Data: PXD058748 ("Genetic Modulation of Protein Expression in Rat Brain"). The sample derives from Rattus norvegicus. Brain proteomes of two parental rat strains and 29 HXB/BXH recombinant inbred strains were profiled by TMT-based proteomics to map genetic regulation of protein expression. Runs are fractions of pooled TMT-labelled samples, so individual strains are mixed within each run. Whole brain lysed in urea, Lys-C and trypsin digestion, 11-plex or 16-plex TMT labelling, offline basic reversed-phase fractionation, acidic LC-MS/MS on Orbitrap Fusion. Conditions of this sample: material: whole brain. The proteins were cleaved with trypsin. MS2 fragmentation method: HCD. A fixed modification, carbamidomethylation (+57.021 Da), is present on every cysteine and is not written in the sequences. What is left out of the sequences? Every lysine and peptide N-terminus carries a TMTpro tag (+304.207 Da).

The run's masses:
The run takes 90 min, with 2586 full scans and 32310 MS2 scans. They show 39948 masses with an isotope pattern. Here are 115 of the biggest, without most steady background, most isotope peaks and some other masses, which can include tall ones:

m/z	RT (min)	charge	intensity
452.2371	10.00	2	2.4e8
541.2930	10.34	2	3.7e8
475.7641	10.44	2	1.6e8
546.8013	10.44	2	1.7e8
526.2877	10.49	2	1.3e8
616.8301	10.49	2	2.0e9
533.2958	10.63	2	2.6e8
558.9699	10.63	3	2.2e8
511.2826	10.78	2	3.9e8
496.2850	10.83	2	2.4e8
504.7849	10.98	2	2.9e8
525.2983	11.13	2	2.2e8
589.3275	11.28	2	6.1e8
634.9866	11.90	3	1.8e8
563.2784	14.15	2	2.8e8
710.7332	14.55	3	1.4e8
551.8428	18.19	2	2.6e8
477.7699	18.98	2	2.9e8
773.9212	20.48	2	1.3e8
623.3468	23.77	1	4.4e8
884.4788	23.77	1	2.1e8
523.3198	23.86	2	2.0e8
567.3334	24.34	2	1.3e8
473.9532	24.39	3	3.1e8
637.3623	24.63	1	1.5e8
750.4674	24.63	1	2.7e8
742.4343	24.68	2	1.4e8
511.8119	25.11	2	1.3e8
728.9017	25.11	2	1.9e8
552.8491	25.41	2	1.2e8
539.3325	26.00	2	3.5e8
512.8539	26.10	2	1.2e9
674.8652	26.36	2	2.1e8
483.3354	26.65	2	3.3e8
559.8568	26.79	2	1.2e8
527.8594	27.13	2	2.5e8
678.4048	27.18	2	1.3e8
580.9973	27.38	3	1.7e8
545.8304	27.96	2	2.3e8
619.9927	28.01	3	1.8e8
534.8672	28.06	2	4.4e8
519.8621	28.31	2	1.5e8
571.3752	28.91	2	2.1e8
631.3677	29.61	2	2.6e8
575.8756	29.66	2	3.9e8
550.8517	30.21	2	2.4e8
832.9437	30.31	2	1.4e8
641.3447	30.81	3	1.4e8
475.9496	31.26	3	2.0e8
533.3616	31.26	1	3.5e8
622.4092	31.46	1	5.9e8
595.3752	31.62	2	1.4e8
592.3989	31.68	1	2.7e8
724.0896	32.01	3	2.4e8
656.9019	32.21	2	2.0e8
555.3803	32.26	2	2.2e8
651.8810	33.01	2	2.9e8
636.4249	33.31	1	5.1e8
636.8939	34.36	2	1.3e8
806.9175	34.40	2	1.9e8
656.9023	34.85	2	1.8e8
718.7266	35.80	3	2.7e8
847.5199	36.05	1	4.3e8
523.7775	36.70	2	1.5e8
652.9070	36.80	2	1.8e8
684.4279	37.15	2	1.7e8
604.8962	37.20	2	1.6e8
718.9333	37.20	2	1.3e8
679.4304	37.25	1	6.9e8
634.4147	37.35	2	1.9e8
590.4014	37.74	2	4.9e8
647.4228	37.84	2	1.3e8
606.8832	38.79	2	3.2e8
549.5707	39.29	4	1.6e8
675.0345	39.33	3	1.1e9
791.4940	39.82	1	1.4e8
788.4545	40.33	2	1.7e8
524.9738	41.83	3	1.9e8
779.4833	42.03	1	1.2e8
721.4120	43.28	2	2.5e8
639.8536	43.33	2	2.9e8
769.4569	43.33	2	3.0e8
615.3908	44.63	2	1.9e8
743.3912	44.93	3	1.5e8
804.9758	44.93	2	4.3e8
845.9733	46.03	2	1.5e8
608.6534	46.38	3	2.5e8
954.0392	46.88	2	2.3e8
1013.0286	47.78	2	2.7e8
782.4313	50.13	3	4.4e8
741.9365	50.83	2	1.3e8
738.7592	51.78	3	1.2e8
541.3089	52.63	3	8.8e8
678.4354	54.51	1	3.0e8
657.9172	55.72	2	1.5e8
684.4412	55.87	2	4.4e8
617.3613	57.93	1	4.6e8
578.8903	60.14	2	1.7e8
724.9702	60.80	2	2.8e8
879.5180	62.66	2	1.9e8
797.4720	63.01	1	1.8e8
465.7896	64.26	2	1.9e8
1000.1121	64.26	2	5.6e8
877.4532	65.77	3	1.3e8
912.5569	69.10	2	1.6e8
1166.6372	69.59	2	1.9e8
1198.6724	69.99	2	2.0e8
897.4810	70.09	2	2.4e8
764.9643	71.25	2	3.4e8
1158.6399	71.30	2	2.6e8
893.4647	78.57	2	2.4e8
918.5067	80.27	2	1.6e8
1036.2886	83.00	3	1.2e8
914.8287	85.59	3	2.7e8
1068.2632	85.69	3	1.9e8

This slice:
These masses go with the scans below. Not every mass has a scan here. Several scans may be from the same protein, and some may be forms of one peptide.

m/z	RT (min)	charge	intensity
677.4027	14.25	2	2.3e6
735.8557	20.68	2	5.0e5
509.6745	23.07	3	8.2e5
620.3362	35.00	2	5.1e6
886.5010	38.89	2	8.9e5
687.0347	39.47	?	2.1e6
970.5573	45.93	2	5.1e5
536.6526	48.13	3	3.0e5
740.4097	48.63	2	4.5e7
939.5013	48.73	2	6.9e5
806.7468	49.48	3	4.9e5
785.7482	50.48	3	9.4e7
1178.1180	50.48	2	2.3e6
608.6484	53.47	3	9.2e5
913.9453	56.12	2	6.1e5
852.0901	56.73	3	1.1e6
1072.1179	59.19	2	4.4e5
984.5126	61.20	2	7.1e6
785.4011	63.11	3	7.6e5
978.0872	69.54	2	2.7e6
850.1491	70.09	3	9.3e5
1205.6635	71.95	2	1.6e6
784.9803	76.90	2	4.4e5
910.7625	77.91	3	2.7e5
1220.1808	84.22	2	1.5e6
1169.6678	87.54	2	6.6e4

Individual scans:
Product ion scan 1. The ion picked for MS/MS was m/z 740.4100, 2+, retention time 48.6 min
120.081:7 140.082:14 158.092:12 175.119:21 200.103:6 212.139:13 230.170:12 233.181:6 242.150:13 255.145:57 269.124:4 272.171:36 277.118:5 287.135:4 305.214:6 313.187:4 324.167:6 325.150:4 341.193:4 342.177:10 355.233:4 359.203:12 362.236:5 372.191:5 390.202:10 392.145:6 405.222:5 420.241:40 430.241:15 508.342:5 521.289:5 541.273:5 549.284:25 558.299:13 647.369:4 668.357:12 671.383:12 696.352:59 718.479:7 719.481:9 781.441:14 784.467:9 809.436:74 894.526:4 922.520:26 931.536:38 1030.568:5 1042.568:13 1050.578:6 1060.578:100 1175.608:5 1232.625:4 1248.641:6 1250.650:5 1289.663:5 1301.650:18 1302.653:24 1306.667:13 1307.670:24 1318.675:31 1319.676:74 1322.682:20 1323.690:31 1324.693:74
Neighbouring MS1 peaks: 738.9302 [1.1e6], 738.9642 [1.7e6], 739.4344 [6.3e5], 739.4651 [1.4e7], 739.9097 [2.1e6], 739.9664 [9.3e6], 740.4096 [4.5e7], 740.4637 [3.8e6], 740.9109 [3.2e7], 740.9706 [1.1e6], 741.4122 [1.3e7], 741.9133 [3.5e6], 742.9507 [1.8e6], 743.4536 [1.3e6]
Explained peaks: y9 = 1060.578; b4 = 809.436; b3 = 696.352; y2-NH3 = 255.145; b1 = 420.241; y8 = 931.536; y2 = 272.171; b5 = 922.520; b2 = 549.284; y1 = 175.119; y4 = 430.241; a4 = 781.441; y5 = 558.299; internal-IQ = 242.150; y9-H2O = 1042.568; a3 = 668.357; y1-NH3 = 158.092; y3 = 359.203; y6 = 671.383; y3-NH3 = 342.177; internal-EFL = 390.202; y7 = 784.467; F immonium = 120.081; cleaved tag = 305.214; b6 = 1050.578; internal-QA = 200.103; internal-EF = 277.118; a2 = 521.289; y5-NH3 = 541.273; internal-EFL-H2O = 372.191; internal-QAS-H2O = 269.124; y3-H2O = 341.193; internal-LIQ = 355.233; a5 = 894.526; internal-QAS = 287.135; internal-IQA = 313.187
What it could be: {"DEFLIQASPR": 0.99}
Protein: Ras-related protein Rab-7a (Rab7a, P09527)

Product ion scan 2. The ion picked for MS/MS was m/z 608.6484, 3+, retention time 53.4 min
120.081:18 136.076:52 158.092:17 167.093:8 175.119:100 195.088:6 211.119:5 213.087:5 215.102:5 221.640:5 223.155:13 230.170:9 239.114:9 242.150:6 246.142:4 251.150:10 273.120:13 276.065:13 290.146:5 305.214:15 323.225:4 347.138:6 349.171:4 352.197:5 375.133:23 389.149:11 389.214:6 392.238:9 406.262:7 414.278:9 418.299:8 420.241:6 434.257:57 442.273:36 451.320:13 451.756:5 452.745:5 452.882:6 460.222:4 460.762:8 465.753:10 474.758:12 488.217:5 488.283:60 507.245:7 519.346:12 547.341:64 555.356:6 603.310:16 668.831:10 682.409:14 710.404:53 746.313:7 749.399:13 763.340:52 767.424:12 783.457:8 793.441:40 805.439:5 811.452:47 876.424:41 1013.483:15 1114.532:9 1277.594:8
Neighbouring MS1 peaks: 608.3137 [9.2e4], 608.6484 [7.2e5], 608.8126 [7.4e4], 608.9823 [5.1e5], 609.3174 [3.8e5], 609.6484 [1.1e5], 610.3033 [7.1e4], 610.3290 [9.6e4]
Explained peaks: y1 = 175.119; b2 = 547.341; y4 = 488.283; b1 = 434.257; b3 = 710.404; Y immonium = 136.076; y6 = 763.340; b4 = 811.452; y7 = 876.424; b4-H2O = 793.441; internal-CDV = 375.133; y1-NH3 = 158.092; y5 = 603.310; cleaved tag = 305.214; y8 = 1013.483; a3 = 682.409; y2-NH3 = 273.120; internal-HL-CO = 223.155; internal-CD = 276.065; a2 = 519.346; b5++ = 474.758; internal-LCD = 389.149; b5-H2O++ = 465.753; b8++ = 668.831; internal-HL = 251.150; y9 = 1114.532; internal-TH = 239.114; a4 = 783.457; y10 = 1277.594; y8++ = 507.245; a1 = 406.262; y6-NH3 = 746.313; y3 = 389.214; internal-DV = 215.102; internal-TH-CO = 211.119; internal-LCDV = 488.217; y2 = 290.146; internal-THL = 352.197
What it could be: {"ELYTHLCDVVDR": 0.99}
Protein: Zinc finger ZZ-type and EF-hand domain containing 1 (Zzef1, D3ZG78)

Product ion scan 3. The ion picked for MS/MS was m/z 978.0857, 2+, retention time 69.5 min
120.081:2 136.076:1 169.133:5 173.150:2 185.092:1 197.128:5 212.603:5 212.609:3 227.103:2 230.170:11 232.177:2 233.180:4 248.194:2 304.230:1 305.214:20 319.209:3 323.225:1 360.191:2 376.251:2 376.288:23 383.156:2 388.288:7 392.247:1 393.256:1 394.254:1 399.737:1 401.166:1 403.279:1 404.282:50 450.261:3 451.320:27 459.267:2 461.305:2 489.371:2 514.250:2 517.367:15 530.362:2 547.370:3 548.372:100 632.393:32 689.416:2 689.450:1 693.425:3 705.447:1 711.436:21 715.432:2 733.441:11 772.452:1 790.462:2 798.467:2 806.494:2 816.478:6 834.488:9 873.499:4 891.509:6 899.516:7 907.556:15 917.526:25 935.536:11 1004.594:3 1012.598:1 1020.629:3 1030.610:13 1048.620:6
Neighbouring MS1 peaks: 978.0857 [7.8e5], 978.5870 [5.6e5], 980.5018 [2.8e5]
Explained peaks: y2 = 548.372; b1 = 404.282; b3 = 632.393; y1 = 451.320; b6-H2O = 917.526; a1 = 376.288; y3 = 711.436; cleaved tag = 305.214; y5 = 907.556; b2 = 517.367; b7-H2O = 1030.610; b6 = 935.536; b4 = 733.441; b5 = 834.488; b7 = 1048.620; b5-H2O = 816.478; internal-PV = 197.128; internal-PV-CO = 169.133; y3-H2O = 693.425; a7 = 1020.629; b4-H2O = 715.432; a2 = 489.371; internal-PVY = 360.191; a5 = 806.494; y2-H2O = 530.362; Y immonium = 136.076; a4 = 705.447
What it could be: {"VIDTTTLPVYPK": 0.99}
Protein: Oxysterol-binding protein (Osbpl10, F1LWM8)

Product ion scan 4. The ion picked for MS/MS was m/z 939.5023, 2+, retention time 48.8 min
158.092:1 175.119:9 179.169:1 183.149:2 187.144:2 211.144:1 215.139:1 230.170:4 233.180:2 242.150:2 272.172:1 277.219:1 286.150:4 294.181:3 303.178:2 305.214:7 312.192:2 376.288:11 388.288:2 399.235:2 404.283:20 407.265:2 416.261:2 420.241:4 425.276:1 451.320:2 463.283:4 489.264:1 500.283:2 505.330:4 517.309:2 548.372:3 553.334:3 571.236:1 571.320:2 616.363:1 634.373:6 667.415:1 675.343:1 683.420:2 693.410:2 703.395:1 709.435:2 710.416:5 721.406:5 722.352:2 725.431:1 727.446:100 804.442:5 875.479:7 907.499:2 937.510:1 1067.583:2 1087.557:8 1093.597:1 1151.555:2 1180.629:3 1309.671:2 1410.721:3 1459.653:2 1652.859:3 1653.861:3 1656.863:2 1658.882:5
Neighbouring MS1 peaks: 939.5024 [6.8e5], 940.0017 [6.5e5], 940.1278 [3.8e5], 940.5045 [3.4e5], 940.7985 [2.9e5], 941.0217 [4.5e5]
Explained peaks: y6 = 727.446; b1 = 404.283; a1 = 376.288; y1 = 175.119; b8-CH4SO = 1087.557; b6-CH4SO = 875.479; cleaved tag = 305.214; b3 = 634.373; b5-CH4SO = 804.442; b4 = 721.406; y6-NH3 = 710.416; b2 = 505.330; y2-NH3 = 286.150; internal-PLT-H2O = 294.181; y13-CH4SO = 1410.721; y11-CH4SO = 1180.629; internal-PLTLQ = 553.334; y3 = 416.261; y2 = 303.178; internal-PLT = 312.192; y3-NH3 = 399.235; a4 = 693.410; y6-H2O = 709.435; b8 = 1151.555; internal-PL-CO = 183.149; y4-NH3 = 500.283; y4 = 517.309; parent-CH4SO++ = 907.499; internal-LT-CO = 187.144; internal-LQ = 242.150; y12-CH4SO = 1309.671; internal-PLTL = 425.276; b4-H2O = 703.395; b3-H2O = 616.363; y1-NH3 = 158.092; internal-LT = 215.139; y10-CH4SO = 1093.597; internal-PL = 211.144
What it could be: {"VTESM[+15.9949]APDPLTLQR": 0.99}
Protein: Apoptosis-associated tyrosine kinase (Aatk, A0ABK0M0C0)

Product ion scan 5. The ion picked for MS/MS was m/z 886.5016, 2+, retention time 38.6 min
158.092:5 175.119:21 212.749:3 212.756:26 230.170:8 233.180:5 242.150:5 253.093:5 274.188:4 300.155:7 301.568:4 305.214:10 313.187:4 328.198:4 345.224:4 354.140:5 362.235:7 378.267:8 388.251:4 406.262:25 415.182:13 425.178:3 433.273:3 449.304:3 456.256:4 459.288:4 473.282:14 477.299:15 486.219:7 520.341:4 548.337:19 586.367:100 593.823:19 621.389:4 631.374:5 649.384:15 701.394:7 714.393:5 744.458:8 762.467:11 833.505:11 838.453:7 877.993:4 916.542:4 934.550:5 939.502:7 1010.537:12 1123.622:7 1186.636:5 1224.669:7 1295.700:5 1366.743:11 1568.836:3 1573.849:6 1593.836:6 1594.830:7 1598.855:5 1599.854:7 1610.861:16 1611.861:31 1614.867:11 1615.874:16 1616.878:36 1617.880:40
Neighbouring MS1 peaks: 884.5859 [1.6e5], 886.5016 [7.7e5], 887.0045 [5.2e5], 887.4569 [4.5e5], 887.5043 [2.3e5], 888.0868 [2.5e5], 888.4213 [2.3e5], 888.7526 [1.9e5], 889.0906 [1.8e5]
Explained peaks: y5 = 586.367; b1 = 406.262; y1 = 175.119; b9++ = 593.823; b3 = 548.337; b2 = 477.299; b4 = 649.384; y4 = 473.282; y9 = 1010.537; b6 = 833.505; y13 = 1366.743; b5 = 762.467; cleaved tag = 305.214; a1 = 378.267; b5-H2O = 744.458; y6 = 701.394; y10 = 1123.622; y7 = 838.453; y8 = 939.502; y11 = 1224.669; internal-THD = 354.140; y1-NH3 = 158.092; y12 = 1295.700; internal-HD = 253.093; b11++ = 714.393; b4-H2O = 631.374; b7 = 934.550; internal-LQ = 242.150; b9 = 1186.636; b7-H2O = 916.542; b2-H2O = 459.288; y3-NH3 = 328.198; internal-LQA = 313.187; y2 = 274.188; y3 = 345.224; a4 = 621.389; y4-NH3 = 456.256; a3 = 520.341; parent-NH3++ = 877.993; a2 = 449.304; internal-ATHD = 425.178
What it could be: {"TAATIATHDLQAVR": 0.99}
Protein: Leucine rich repeat containing 47 (Lrrc47, F1LT49)

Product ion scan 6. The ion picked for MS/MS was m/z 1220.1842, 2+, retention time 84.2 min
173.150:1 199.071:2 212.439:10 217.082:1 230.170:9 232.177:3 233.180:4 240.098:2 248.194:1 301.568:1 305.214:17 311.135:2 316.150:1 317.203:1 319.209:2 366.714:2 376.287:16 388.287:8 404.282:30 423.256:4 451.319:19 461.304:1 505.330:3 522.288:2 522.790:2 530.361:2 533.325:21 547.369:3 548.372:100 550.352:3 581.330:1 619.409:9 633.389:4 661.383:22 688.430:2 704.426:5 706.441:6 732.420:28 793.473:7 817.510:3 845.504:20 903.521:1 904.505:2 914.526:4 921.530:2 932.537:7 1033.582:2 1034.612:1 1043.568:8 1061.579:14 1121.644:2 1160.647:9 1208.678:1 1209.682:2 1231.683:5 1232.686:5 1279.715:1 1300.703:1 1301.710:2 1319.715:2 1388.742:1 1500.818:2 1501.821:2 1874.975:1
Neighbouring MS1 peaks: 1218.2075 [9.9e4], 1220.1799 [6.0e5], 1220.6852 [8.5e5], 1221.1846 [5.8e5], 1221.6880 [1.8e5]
Explained peaks: y2 = 548.372; b1 = 404.282; b4 = 732.420; b3 = 661.383; b2 = 533.325; b5 = 845.504; y1 = 451.319; cleaved tag = 305.214; a1 = 376.287; b7 = 1061.579; y3 = 619.409; b8 = 1160.647; b7-H2O = 1043.568; b6 = 932.537; y5 = 793.473; y4 = 706.441; b9 iso1 = 1232.686; a4 = 704.426; b9 = 1231.683; b6-H2O = 914.526; a3 = 633.389; a2 = 505.330; a5 = 817.510; y6 = 921.530; y9 iso1 = 1209.682; y4-H2O = 688.430; y8 = 1121.644; y6-NH3 = 904.505; b12-H2O iso1 = 1501.821; b12-H2O = 1500.818; y2-H2O = 530.361; internal-SE-H2O = 199.071; a7 = 1033.582; b10-H2O iso1 = 1301.710; y9 = 1208.678; y7 = 1034.612; internal-SEV = 316.150; b10-H2O = 1300.703; b16-NH3 = 1874.975; y6-H2O = 903.521; y10 = 1279.715; internal-SE = 217.082
What it could be: {"VEQALSEVASSLQSSAPK": 0.99}
Protein: Tetratricopeptide repeat protein 7B (Ttc7b, A0A8I6A7F1)

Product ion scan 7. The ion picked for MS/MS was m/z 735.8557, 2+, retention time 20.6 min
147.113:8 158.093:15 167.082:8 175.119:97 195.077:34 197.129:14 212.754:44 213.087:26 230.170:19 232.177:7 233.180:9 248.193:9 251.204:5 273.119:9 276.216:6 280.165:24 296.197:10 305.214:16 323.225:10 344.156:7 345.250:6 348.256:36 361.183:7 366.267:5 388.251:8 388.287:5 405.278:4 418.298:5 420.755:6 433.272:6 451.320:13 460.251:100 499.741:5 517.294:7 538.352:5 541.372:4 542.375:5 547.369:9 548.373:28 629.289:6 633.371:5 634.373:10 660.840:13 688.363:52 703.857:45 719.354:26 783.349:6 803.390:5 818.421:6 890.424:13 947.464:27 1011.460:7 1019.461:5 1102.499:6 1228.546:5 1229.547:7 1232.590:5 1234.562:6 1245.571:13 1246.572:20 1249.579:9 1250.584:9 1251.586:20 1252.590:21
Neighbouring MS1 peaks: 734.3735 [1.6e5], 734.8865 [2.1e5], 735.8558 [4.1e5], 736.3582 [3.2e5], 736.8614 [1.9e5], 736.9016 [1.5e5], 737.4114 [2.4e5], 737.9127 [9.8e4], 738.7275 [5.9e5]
Explained peaks: y4 = 460.251; y1 = 175.119; y6 = 688.363; parent-CH4SO++ = 703.857; b6-CH4SO = 947.464; b4-CH4SO = 719.354; cleaved tag = 305.214; y1-NH3 = 158.093; y8 = 890.424; y2-NH3 = 273.119; y3-NH3 = 344.156; b2-CH4SO = 517.294; y3 = 361.183; b6 = 1011.460; b4 = 783.349; y7 = 803.390; b9-CH4SO = 1232.590; y9 = 1019.461
What it could be: {"M[+15.9949]ESDLDVADR": 0.99}
Protein: Synaptosomal-associated protein 47 (Snap47, Q6P6S0)

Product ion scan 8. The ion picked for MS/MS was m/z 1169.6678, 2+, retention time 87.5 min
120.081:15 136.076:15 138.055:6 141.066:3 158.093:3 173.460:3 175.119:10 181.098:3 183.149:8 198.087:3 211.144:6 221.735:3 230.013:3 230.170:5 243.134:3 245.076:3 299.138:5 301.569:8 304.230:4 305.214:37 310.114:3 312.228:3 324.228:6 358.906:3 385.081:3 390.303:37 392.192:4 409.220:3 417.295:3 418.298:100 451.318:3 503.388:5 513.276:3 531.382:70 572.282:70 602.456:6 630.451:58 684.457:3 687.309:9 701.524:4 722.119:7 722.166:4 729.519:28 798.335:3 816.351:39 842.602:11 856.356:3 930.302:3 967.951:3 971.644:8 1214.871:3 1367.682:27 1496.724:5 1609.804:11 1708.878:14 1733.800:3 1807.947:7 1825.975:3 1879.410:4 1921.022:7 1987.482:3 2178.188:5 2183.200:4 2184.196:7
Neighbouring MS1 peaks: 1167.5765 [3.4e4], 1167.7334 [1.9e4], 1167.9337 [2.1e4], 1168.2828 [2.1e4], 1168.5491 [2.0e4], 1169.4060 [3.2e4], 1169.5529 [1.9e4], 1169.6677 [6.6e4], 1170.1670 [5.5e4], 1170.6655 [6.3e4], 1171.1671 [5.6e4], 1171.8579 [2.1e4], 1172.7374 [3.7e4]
Explained peaks: b1 = 418.298; y4 = 572.282; b2 = 531.382; b3 = 630.451; y6 = 816.351; cleaved tag = 305.214; a1 = 390.303; b4 = 729.519; y11 = 1367.682; Y immonium = 136.076; y14 = 1708.878; y13 = 1609.804; b5 = 842.602; y1 = 175.119; y5 = 687.309; internal-PL-CO = 183.149; b6 = 971.644; y16 = 1921.022; y15 = 1807.947; a3 = 602.456; internal-PLL = 324.228; internal-PL = 211.144; y12 = 1496.724; a2 = 503.388; y3-NH3 = 392.192; a4 = 701.524; y3 = 409.220; internal-DE = 245.076; y1-NH3 = 158.093; internal-LVV = 312.228; y6-H2O = 798.335; internal-IE = 243.134
What it could be: {"ILVVIEPLLIDEDYYAR": 0.99}
Protein: Splicing factor 3B subunit 1 (Sf3b1, G3V7T6)

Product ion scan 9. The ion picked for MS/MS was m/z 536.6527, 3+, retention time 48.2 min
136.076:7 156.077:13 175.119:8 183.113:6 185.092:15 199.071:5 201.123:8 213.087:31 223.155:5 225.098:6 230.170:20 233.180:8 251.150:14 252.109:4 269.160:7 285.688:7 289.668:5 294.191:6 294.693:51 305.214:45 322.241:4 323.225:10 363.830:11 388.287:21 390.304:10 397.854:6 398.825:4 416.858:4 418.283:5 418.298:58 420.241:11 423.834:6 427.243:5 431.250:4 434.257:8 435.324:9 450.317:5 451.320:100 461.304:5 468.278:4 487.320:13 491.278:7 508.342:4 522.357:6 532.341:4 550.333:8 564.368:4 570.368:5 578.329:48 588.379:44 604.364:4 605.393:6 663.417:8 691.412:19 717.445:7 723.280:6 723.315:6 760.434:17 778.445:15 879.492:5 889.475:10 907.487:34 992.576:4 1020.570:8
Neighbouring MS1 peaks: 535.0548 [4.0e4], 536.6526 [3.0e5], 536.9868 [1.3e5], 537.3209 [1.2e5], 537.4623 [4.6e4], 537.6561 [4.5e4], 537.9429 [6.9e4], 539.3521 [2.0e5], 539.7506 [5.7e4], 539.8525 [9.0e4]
Explained peaks: y1 = 451.320; b1 = 418.298; y2++ = 294.693; b2 = 578.329; cleaved tag = 305.214; y2 = 588.379; b5 = 907.487; b3 = 691.412; b4-H2O = 760.434; b4 = 778.445; internal-IH = 251.150; b5-H2O = 889.475; a1 = 390.304; a2 = 550.333; internal-LS = 201.123; b6 = 1020.570; a3 = 663.417; internal-LS-H2O = 183.113; a5 = 879.492; internal-IH-CO = 223.155; y2-H2O = 570.368; a6 = 992.576
What it could be: {"LCLSEIHK": 0.99}
Protein: Insulin receptor (Insr, P15127)

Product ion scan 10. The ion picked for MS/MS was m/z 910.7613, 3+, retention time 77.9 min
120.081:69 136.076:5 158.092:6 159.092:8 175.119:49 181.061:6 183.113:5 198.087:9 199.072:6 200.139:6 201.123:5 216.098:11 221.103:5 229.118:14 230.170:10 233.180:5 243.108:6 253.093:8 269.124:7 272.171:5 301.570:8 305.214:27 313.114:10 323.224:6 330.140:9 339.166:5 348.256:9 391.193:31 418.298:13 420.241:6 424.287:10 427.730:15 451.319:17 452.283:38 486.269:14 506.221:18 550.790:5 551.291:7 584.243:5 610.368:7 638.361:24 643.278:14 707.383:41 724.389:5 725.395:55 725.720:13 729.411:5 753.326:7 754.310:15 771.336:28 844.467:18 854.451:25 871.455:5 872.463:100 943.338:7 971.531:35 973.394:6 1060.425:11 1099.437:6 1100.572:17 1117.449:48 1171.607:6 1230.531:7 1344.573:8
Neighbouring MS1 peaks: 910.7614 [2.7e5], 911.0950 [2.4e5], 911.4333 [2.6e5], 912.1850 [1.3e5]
Explained peaks: b4 = 872.463; F immonium = 120.081; b3 = 725.395; y1 = 175.119; y10 = 1117.449; b3-H2O = 707.383; b1 = 452.283; b5 = 971.531; y3 = 391.193; y6 = 771.336; cleaved tag = 305.214; b4-H2O = 854.451; b2 = 638.361; a4 = 844.467; y4 = 506.221; b6 = 1100.572; y6-NH3 = 754.310; internal-VE = 229.118; y5 = 643.278; internal-SQ = 216.098; y9 = 1060.425; a1 = 424.287; internal-SQN = 330.140; internal-SQ-H2O = 198.087; W immonium = 159.092; internal-HD = 253.093; y12 = 1344.573; y11 = 1230.531; a2 = 610.368; y6-H2O = 753.326; y1-NH3 = 158.092; y10-H2O = 1099.437; b7 = 1171.607; y8 = 973.394; internal-QN = 243.108; internal-VE-CO = 201.123
What it could be: {"FWSFVEASQNIGSSDQHDTDR": 0.99}
Protein: UDP-glucose:glycoprotein glucosyltransferase 1 (Uggt1, Q9JLA3)

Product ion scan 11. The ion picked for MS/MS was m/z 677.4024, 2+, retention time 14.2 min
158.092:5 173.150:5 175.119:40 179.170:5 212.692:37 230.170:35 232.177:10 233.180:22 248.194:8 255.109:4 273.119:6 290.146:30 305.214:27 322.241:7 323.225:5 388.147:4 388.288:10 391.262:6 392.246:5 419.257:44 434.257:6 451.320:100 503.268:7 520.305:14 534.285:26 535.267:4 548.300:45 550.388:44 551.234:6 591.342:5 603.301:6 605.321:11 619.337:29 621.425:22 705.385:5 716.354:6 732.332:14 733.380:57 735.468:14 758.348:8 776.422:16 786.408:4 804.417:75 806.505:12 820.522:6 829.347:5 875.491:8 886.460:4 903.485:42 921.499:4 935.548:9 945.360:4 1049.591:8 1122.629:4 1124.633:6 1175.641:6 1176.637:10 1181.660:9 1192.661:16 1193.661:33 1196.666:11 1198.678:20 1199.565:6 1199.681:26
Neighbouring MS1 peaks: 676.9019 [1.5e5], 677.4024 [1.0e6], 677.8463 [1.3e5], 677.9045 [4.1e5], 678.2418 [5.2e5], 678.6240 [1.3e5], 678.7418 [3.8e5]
Explained peaks: y1 = 451.320; b5 = 804.417; b4 = 733.380; b2 = 548.300; y2 = 550.388; b1 = 419.257; b6 = 903.485; b3 = 619.337; cleaved tag = 305.214; y3 = 621.425; a5 = 776.422; a2 = 520.305; y4 = 735.468; y5 = 806.505; y6 = 935.548; a6 = 875.491; a1 = 391.262; b4-NH3 = 716.354; a4 = 705.385; a3 = 591.342; b6-NH3 = 886.460; b5-H2O = 786.408
What it could be: {"NEANAVK": 0.98}
Protein: E3 SUMO-protein ligase RanBP2 (Ranbp2, A0A8I5YC36)

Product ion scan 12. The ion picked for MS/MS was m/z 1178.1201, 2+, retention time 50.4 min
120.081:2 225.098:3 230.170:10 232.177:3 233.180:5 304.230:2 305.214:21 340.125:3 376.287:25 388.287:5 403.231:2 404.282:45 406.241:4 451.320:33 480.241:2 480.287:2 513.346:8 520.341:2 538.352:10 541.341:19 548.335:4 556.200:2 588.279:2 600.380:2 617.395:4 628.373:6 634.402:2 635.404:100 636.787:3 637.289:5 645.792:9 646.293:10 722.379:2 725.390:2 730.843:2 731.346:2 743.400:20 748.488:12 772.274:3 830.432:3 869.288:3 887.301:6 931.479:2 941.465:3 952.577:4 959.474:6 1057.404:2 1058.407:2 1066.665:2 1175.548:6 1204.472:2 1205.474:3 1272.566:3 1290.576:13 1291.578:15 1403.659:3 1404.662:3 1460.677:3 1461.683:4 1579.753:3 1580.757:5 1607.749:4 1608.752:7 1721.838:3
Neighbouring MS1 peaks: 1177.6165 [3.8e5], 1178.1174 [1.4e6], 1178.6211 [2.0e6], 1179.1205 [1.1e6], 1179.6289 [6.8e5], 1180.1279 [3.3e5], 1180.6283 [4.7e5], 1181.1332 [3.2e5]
Explained peaks: y3 = 635.404; b1 = 404.282; y1 = 451.320; a1 = 376.287; cleaved tag = 305.214; b4 = 743.400; b2 = 541.341; b9 iso1 = 1291.578; b9 = 1290.576; y4 = 748.488; b9++ iso1 = 646.293; y2 = 538.352; b9++ = 645.792; a2 = 513.346; b8 = 1175.548; b6 = 959.474; b3 = 628.373; a12 iso1 = 1580.757; b9-H2O++ iso1 = 637.289; b11 iso1 = 1461.683; y3-H2O = 617.395; y6 = 952.577; b12 = 1607.749; b10 iso1 = 1404.662; b9-H2O++ = 636.787; a12 = 1579.753; b5 = 830.432; b11 = 1460.677; internal-HSD = 340.125; b9-H2O = 1272.566; b10 = 1403.659; internal-HS = 225.098; b6-H2O = 941.465; a3 = 600.380; y2-H2O = 520.341; b8++ = 588.279; F immonium = 120.081; a6 = 931.479; b11++ iso1 = 731.346; b11++ = 730.843; b4-H2O = 725.390
What it could be: {"VHSDSETDDIGFIPSK": 0.99}
Protein: Disks large homolog 4 (Dlg4, P31016)

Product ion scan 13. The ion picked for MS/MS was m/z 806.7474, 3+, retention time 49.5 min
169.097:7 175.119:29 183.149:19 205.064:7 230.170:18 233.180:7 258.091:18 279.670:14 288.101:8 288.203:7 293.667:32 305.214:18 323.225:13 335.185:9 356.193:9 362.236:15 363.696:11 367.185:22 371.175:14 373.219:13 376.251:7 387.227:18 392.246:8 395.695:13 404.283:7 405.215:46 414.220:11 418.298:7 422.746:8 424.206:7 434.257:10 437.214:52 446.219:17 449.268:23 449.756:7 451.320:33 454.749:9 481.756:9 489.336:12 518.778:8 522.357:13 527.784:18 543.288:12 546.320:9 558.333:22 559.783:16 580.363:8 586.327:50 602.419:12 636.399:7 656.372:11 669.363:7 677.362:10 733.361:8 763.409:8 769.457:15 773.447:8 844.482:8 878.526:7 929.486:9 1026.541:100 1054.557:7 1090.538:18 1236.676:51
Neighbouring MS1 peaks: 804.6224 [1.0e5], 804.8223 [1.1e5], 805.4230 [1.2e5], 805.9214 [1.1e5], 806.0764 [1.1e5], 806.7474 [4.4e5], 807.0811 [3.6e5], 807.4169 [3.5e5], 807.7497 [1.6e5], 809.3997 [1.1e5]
Explained peaks: y9-CH4SO = 1026.541; b6-H2O++ = 437.214; y11-CH4SO = 1236.676; b3 = 586.327; b3++ = 293.667; y1 = 175.119; b2 = 449.268; b4++ = 367.185; a3 = 558.333; y9 = 1090.538; cleaved tag = 305.214; b6++ = 446.219; b8++ = 559.783; b1 = 362.236; y7-CH4SO = 769.457; internal-IPC = 371.175; y3 = 373.219; b5++ = 395.695; y5-CH4SO = 543.288; y6-CH4SO = 656.372; y3-NH3 = 356.193; y8-CH4SO = 929.486; b4 = 733.361; b4-CH4SO = 669.363; b8-CH4SO = 1054.557
What it could be: {"GSHM[+15.9949]GTVQPIPCLLSM[+15.9949]PTR": 0.99}
Protein: Family with sequence similarity 120 member A (Fam120a, D4AB03)

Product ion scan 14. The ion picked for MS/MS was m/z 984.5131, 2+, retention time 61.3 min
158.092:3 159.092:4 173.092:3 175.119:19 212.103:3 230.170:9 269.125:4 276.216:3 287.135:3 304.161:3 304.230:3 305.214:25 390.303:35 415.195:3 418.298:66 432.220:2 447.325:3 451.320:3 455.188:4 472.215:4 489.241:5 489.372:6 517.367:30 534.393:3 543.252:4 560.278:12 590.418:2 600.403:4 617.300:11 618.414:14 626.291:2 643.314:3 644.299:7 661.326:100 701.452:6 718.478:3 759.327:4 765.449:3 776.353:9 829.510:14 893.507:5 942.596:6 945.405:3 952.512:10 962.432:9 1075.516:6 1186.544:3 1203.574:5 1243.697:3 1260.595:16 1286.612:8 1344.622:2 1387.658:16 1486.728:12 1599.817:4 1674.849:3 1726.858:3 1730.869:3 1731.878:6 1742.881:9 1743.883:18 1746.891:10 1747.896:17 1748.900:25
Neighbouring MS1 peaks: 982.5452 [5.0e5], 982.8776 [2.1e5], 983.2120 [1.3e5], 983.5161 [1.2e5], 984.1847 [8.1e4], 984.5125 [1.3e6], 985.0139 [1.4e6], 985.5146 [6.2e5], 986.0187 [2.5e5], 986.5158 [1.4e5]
Explained peaks: y6 = 661.326; b1 = 418.298; a1 = 390.303; b2 = 517.367; cleaved tag = 305.214; y1 = 175.119; y12-CH4SO = 1387.658; b5-CH4SO = 829.510; b3 = 618.414; y13-CH4SO = 1486.728; y5 = 560.278; parent-CH4SO++ = 952.512; y7 = 776.353; y8 = 962.432; y11-CH4SO = 1286.612; y6-NH3 = 644.299; b4-CH4SO = 701.452; b6-CH4SO = 942.596; a2 = 489.372; y9 = 1075.516; b5 = 893.507; y10 = 1203.574; y4 = 489.241; y4-NH3 = 472.215; y5-NH3 = 543.252; y7-NH3 = 759.327; b3-H2O = 600.403; W immonium = 159.092; y6-H2O = 643.314; y2-NH3 = 287.135; y10-NH3 = 1186.544; y1-NH3 = 158.092; b8-CH4SO = 1243.697; y2 = 304.161; y8-NH3 = 945.405; internal-TA = 173.092; b4 = 765.449; y3-NH3 = 415.195; y3 = 432.220; a3 = 590.418
What it could be: {"LVTM[+15.9949]QIWDTAGQER": 0.99}
Protein: Ras-related protein Rab-7a (Rab7a, P09527)

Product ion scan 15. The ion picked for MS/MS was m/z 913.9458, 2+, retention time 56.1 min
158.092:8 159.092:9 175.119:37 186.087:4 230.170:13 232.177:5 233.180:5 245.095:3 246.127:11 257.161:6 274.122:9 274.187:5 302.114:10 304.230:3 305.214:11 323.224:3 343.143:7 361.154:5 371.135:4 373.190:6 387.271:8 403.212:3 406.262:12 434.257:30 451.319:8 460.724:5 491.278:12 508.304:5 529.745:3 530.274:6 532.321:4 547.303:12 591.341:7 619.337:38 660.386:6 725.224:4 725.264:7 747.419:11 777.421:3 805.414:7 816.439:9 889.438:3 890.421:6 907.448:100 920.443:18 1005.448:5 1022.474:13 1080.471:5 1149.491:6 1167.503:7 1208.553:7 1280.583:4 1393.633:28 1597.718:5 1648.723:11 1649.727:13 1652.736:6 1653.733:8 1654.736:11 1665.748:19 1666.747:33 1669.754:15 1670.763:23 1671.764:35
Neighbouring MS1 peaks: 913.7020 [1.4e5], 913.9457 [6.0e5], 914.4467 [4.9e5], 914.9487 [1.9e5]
Explained peaks: y7 = 907.448; b3 = 619.337; y1 = 175.119; b1 = 434.257; y11 = 1393.633; b5 = 920.443; y8 = 1022.474; a1 = 406.262; y4 = 547.303; b2 = 491.278; cleaved tag = 305.214; y6 = 747.419; internal-IC-CO = 246.127; internal-WD = 302.114; W immonium = 159.092; internal-IC = 274.122; y3 = 387.271; y1-NH3 = 158.092; a3 = 591.341; y9 = 1208.553; b4 = 805.414; internal-CSI-H2O = 343.143; b7 = 1167.503; y4-NH3 = 530.274; b7-H2O = 1149.491; y2-NH3 = 257.161; y7-NH3 = 890.421; internal-CLV = 373.190; y5 = 660.386; b6 = 1080.471; internal-CSI = 361.154; y8-NH3 = 1005.448; y2 = 274.187; internal-GQ = 186.087; b8 = 1280.583; y7-H2O = 889.438; a4 = 777.421
What it could be: {"EGQWDCSICLVR": 0.99}
Protein: E3 SUMO-protein ligase RanBP2 (Ranbp2, A0A8I5YC36)

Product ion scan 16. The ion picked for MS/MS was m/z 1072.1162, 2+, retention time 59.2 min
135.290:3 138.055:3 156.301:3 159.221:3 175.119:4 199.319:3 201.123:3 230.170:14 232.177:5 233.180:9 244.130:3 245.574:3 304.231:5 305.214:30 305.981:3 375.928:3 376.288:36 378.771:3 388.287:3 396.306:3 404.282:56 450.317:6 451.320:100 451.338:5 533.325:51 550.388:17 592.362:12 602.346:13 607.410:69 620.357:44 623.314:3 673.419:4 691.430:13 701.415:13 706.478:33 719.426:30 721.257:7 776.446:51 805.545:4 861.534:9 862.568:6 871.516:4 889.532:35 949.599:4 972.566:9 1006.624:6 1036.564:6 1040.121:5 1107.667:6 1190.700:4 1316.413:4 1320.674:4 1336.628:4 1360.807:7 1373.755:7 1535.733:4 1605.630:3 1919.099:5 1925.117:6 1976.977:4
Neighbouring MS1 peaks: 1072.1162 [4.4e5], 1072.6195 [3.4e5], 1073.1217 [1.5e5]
Explained peaks: y1 = 451.320; y3 = 607.410; b1 = 404.282; b5 = 776.446; b2 = 533.325; b3 = 620.357; a1 = 376.288; b6 = 889.532; y4 = 706.478; b4 = 719.426; cleaved tag = 305.214; y2 = 550.388; a4 = 691.430; b4-H2O = 701.415; b3-H2O = 602.346; a3 = 592.362; a6 = 861.534; b7-CH4SO = 972.566; y12-CH4SO = 1360.807; b12-CH4SO = 1373.755; y8 = 1006.624; b7 = 1036.564; y6 = 862.568; y9 = 1107.667; parent-CH4SO++ = 1040.121; y10-CH4SO = 1190.700; b11-H2O = 1320.674; y5 = 805.545; b6-H2O = 871.516; y7 = 949.599; internal-SVG = 244.130
What it could be: {"VESVGLM[+15.9949]TGSGVVGVK": 0.99}
Protein: Multifunctional protein CAD (Cad, A0A8I5ZMM2)

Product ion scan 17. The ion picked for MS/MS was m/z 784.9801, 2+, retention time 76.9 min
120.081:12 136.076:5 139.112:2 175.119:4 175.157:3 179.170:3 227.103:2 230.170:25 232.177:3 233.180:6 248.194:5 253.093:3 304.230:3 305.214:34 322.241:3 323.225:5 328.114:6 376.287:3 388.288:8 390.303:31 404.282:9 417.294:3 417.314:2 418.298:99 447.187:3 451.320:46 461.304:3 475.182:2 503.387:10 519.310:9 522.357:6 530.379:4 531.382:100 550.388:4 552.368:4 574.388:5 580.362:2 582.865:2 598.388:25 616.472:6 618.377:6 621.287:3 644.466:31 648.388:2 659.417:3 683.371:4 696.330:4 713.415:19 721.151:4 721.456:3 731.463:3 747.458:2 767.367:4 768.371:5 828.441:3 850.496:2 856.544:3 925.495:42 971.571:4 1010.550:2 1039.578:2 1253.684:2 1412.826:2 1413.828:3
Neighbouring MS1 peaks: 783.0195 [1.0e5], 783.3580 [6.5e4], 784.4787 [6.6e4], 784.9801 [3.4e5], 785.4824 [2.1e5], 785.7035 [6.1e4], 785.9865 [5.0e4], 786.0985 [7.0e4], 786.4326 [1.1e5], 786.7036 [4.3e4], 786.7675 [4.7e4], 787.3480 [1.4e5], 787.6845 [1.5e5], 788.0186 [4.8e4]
Explained peaks: b2 = 531.382; b1 = 418.298; y1 = 451.320; y5 = 925.495; cleaved tag = 305.214; b3 = 644.466; a1 = 390.303; y2 = 598.388; y3 = 713.415; F immonium = 120.081; a2 = 503.387; a3 = 616.472; internal-PDD = 328.114; b6 = 971.571; y4 = 828.441; b5 = 856.544; internal-PDDF = 475.182
What it could be: {"LLIPDDFK": 0.50, "LLLPDDFK": 0.50}
Protein: BTB/POZ domain-containing protein KCTD1 (Kctd1, Q8R4G8)

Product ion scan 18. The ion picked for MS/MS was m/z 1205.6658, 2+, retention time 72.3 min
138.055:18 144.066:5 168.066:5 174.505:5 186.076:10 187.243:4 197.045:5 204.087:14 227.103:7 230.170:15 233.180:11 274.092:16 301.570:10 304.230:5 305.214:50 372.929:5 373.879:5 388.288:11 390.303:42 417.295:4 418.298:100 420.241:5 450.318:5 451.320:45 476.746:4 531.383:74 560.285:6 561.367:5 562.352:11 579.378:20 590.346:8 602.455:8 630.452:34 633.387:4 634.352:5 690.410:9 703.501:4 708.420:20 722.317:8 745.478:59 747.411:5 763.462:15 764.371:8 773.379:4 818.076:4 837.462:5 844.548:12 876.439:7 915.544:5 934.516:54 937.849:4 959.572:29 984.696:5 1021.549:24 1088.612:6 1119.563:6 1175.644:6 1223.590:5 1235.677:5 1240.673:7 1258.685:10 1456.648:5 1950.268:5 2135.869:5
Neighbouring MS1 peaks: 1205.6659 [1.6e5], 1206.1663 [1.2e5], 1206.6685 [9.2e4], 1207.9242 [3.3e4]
Explained peaks: b1 = 418.298; b2 = 531.383; b4 = 745.478; y5 = 934.516; cleaved tag = 305.214; y1 = 451.320; a1 = 390.303; b3 = 630.452; b6 = 959.572; y6 = 1021.549; y3 = 708.420; y2 = 579.378; b5 = 844.548; y2-NH3 = 562.352; b9-H2O = 1258.685; y3-H2O = 690.410; a3 = 602.455; internal-PE = 227.103; b7 = 1088.612; b8 = 1175.644; y2-H2O = 561.367; y4 = 837.462; y8 = 1235.677
What it could be: {"LLVDVDESTLSPEEQK": 0.99}
Protein: Splicing factor 3B subunit 1 (Sf3b1, G3V7T6)

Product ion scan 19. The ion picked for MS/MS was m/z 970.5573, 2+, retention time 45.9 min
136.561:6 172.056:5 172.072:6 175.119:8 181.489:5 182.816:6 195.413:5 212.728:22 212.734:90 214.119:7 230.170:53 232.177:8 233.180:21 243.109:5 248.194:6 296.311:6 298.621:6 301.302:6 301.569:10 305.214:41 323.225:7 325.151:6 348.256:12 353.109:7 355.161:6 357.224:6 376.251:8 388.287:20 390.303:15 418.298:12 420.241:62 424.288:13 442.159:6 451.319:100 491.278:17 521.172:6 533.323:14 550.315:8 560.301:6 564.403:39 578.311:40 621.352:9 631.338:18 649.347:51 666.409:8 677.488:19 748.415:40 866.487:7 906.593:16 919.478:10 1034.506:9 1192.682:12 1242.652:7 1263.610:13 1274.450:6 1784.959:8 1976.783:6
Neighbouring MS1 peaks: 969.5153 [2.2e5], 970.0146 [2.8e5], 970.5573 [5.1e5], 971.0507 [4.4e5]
Explained peaks: y1 = 451.319; b1 = 420.241; b4 = 649.347; cleaved tag = 305.214; b5 = 748.415; b3 = 578.311; y2 = 564.403; y3 = 677.488; b4-H2O = 631.338; b2 = 491.278; y5 = 906.593; b10 = 1263.610; y8 = 1192.682; b7 = 919.478; a4 = 621.352; b8 = 1034.506; a3 = 550.315; b3-H2O = 560.301; internal-GN = 172.072
What it could be: {"DASAVGNDTQLIK": 0.90}
Protein: Telomerase-binding protein EST1A (Smg6, A6HGP2)

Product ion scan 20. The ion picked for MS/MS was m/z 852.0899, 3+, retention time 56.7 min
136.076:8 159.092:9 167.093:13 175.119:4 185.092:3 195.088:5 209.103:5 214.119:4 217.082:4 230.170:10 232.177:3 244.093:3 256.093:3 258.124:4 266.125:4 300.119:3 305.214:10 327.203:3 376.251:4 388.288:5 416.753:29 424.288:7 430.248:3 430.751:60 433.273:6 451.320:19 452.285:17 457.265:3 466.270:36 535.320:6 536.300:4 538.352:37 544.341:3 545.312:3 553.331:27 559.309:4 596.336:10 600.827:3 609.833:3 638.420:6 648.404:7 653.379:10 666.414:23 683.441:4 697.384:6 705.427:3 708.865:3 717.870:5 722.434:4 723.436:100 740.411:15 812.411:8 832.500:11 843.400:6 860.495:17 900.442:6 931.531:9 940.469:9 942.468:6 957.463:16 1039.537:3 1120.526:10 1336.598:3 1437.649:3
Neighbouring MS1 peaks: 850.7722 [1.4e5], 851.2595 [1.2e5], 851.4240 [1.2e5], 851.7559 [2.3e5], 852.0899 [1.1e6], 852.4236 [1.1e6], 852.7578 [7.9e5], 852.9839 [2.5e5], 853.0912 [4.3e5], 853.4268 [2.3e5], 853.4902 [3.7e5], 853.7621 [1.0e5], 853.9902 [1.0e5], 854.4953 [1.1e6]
Explained peaks: b4 = 723.436; b5++ = 430.751; y2 = 538.352; b6++ = 466.270; b2 = 553.331; b3 = 666.414; y1 = 451.320; b1 = 452.285; b5 = 860.495; y6 = 957.463; y4 = 740.411; internal-GH-CO = 167.093; a5 = 832.500; cleaved tag = 305.214; y7 = 1120.526; y3 = 653.379; W immonium = 159.092; b6 = 931.531; Y immonium = 136.076; b3-H2O = 648.404; a1 = 424.288; a3 = 638.420; b2-H2O = 535.320; y5 = 900.442; internal-HA = 209.103; internal-GH = 195.088; b10++ = 717.870; internal-AW = 258.124; internal-TD = 217.082; b7++ = 559.309; internal-GHA = 266.125; b8++ = 609.833; y10 = 1437.649; b10-H2O++ = 708.865; b6-H2O++ = 457.265; b8-H2O++ = 600.827; y9 = 1336.598; b4-H2O = 705.427
What it could be: {"FTIGHAWTTDYGCSDSK": 0.99}
Protein: Prolyl endopeptidase (Prep, O70196)

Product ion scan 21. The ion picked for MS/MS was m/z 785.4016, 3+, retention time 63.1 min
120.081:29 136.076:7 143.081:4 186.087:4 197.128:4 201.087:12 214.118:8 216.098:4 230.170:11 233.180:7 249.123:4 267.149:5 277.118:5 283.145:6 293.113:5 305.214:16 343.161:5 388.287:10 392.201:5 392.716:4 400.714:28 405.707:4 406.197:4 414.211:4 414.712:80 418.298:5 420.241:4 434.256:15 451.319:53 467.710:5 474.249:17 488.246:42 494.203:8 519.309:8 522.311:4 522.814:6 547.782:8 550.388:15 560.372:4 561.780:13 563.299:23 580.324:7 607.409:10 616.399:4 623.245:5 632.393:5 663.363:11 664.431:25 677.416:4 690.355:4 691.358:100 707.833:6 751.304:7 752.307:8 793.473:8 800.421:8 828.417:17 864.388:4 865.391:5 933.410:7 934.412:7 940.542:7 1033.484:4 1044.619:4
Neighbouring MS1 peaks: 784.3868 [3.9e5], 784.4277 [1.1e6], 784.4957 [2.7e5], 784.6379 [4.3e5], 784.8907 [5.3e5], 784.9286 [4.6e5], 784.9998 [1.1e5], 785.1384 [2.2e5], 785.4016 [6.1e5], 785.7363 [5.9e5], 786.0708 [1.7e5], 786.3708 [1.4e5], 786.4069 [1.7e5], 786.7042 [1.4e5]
Explained peaks: b3 = 691.358; b4++ = 414.712; y1 = 451.319; b5++ = 488.246; F immonium = 120.081; y4 = 664.431; b2 = 563.299; b4 = 828.417; cleaved tag = 305.214; y2 = 550.388; b1 = 434.256; b6++ = 561.780; a3 = 663.363; y3 = 607.409; a4 = 800.421; internal-GGV = 214.118; y5 = 793.473; Y immonium = 136.076; y6 = 940.542; b8++ = 707.833; internal-YE = 293.113; internal-EGGV = 343.161; b11-H2O++ = 865.391; internal-EF = 277.118; b4-H2O++ = 405.707; b4-NH3++ = 406.197; y9++ = 690.355; internal-EF-CO = 249.123
What it could be: {"EEQHFFYEFEGGVK": 0.99}
Protein: Tetratricopeptide repeat protein 39B (Ttc39b, D3ZC96)

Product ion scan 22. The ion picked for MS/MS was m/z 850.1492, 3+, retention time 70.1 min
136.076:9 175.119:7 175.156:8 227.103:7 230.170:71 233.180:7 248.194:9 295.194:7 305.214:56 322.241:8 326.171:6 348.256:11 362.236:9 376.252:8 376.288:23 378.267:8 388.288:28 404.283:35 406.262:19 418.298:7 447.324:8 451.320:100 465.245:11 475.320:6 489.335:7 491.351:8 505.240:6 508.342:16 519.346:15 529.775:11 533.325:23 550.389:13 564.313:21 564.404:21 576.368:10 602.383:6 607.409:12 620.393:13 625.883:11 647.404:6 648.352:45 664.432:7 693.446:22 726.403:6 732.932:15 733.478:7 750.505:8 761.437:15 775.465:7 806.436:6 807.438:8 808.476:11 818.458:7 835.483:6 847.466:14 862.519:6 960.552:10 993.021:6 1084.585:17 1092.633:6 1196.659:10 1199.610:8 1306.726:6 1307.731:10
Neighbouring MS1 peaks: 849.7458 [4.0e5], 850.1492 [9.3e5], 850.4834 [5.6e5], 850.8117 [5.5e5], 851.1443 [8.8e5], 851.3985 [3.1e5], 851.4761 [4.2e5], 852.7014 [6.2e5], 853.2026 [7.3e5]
Explained peaks: y1 = 451.320; cleaved tag = 305.214; b3 = 648.352; b1 = 404.283; b2 = 533.325; a1 = 376.288; y3 = 693.446; y2 = 564.404; y6 = 1084.585; b8++ = 732.932; b4 = 761.437; y4 = 808.476; b6++ = 625.883; y7 = 1199.610; b5 = 818.458; b12++ = 993.021; internal-KVD = 647.404
What it could be: {"VEDLGKVDFEDEIK": 0.99}
Protein: WD repeat-containing protein 48 (Wdr48, A6I3Y0)

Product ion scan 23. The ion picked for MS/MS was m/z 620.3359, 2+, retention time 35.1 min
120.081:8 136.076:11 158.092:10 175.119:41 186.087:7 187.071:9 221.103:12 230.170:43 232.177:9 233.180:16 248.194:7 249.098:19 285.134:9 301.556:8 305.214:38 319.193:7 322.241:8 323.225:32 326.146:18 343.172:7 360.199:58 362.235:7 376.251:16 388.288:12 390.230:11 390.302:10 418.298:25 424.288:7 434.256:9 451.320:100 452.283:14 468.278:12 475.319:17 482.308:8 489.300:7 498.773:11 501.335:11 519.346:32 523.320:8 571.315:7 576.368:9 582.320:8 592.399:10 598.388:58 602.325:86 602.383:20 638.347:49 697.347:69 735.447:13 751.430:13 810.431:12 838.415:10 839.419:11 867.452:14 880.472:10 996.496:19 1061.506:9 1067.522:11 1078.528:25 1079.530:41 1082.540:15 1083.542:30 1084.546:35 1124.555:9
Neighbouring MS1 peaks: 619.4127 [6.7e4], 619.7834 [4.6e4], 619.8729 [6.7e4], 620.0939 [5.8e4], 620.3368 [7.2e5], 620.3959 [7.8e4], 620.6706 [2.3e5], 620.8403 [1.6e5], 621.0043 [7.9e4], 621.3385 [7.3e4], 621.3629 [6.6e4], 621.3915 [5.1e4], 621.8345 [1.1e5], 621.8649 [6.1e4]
Explained peaks: y5 = 602.325; y3 = 360.199; b3 = 638.347; y1 = 175.119; cleaved tag = 305.214; b1 = 452.283; b4 = 751.430; y1-NH3 = 158.092; b5 = 880.472; b2 = 523.320; F immonium = 120.081; a1 = 424.288; y3-NH3 = 343.172
What it could be: {"FADLEGQR": 0.98}
Protein: Neuron-specific vesicular protein calcyon (Caly, P58821)

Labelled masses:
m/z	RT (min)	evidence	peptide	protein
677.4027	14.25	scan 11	NEANAVK	Ranbp2
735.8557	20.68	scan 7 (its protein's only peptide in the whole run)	M[+15.9949]ESDLDVADR	Snap47 (rests on one peptide)
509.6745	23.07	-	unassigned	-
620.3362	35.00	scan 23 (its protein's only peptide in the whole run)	FADLEGQR	Caly (rests on one peptide)
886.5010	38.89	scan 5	TAATIATHDLQAVR	Lrrc47
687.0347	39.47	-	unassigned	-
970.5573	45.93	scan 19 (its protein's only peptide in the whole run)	DASAVGNDTQLIK	Smg6 (rests on one peptide)
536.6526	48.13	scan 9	LCLSEIHK	Insr
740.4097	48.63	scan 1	DEFLIQASPR	Rab7a
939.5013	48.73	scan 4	VTESM[+15.9949]APDPLTLQR	Aatk
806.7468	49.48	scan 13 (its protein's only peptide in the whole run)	GSHM[+15.9949]GTVQPIPCLLSM[+15.9949]PTR	Fam120a (rests on one peptide)
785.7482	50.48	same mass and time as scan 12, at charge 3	VHSDSETDDIGFIPSK	Dlg4
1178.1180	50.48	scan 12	VHSDSETDDIGFIPSK	Dlg4
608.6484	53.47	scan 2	ELYTHLCDVVDR	Zzef1
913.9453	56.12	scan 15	EGQWDCSICLVR	Ranbp2
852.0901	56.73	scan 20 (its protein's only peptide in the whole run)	FTIGHAWTTDYGCSDSK	Prep (rests on one peptide)
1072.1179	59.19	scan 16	VESVGLM[+15.9949]TGSGVVGVK	Cad
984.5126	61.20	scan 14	LVTM[+15.9949]QIWDTAGQER	Rab7a
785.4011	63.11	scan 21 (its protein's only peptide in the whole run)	EEQHFFYEFEGGVK	Ttc39b (rests on one peptide)
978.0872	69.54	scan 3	VIDTTTLPVYPK	Osbpl10
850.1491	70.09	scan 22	VEDLGKVDFEDEIK	Wdr48
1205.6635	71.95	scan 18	LLVDVDESTLSPEEQK	Sf3b1
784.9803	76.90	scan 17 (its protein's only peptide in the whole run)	LLIPDDFK (I or L uncertain)	Kctd1 (rests on one peptide)
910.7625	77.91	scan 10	FWSFVEASQNIGSSDQHDTDR	Uggt1
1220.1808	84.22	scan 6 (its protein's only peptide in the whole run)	VEQALSEVASSLQSSAPK	Ttc7b (rests on one peptide)
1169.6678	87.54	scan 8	ILVVIEPLLIDEDYYAR	Sf3b1

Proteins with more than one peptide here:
- Scans 1 and 14: 2 peptides of Ras-related protein Rab-7a (Rab7a, P09527). These scans cover residues 56-69 and 104-113 of its 207 residues.
- Scans 8 and 18: 2 peptides of Splicing factor 3B subunit 1 (Sf3b1, G3V7T6). These scans cover residues 478-493 and 574-590 of its 1304 residues.
- Scans 11 and 15: 2 peptides of E3 SUMO-protein ligase RanBP2 (Ranbp2, A0A8I5YC36). These scans cover residues 1474-1485 and 1546-1552 of its 3114 residues.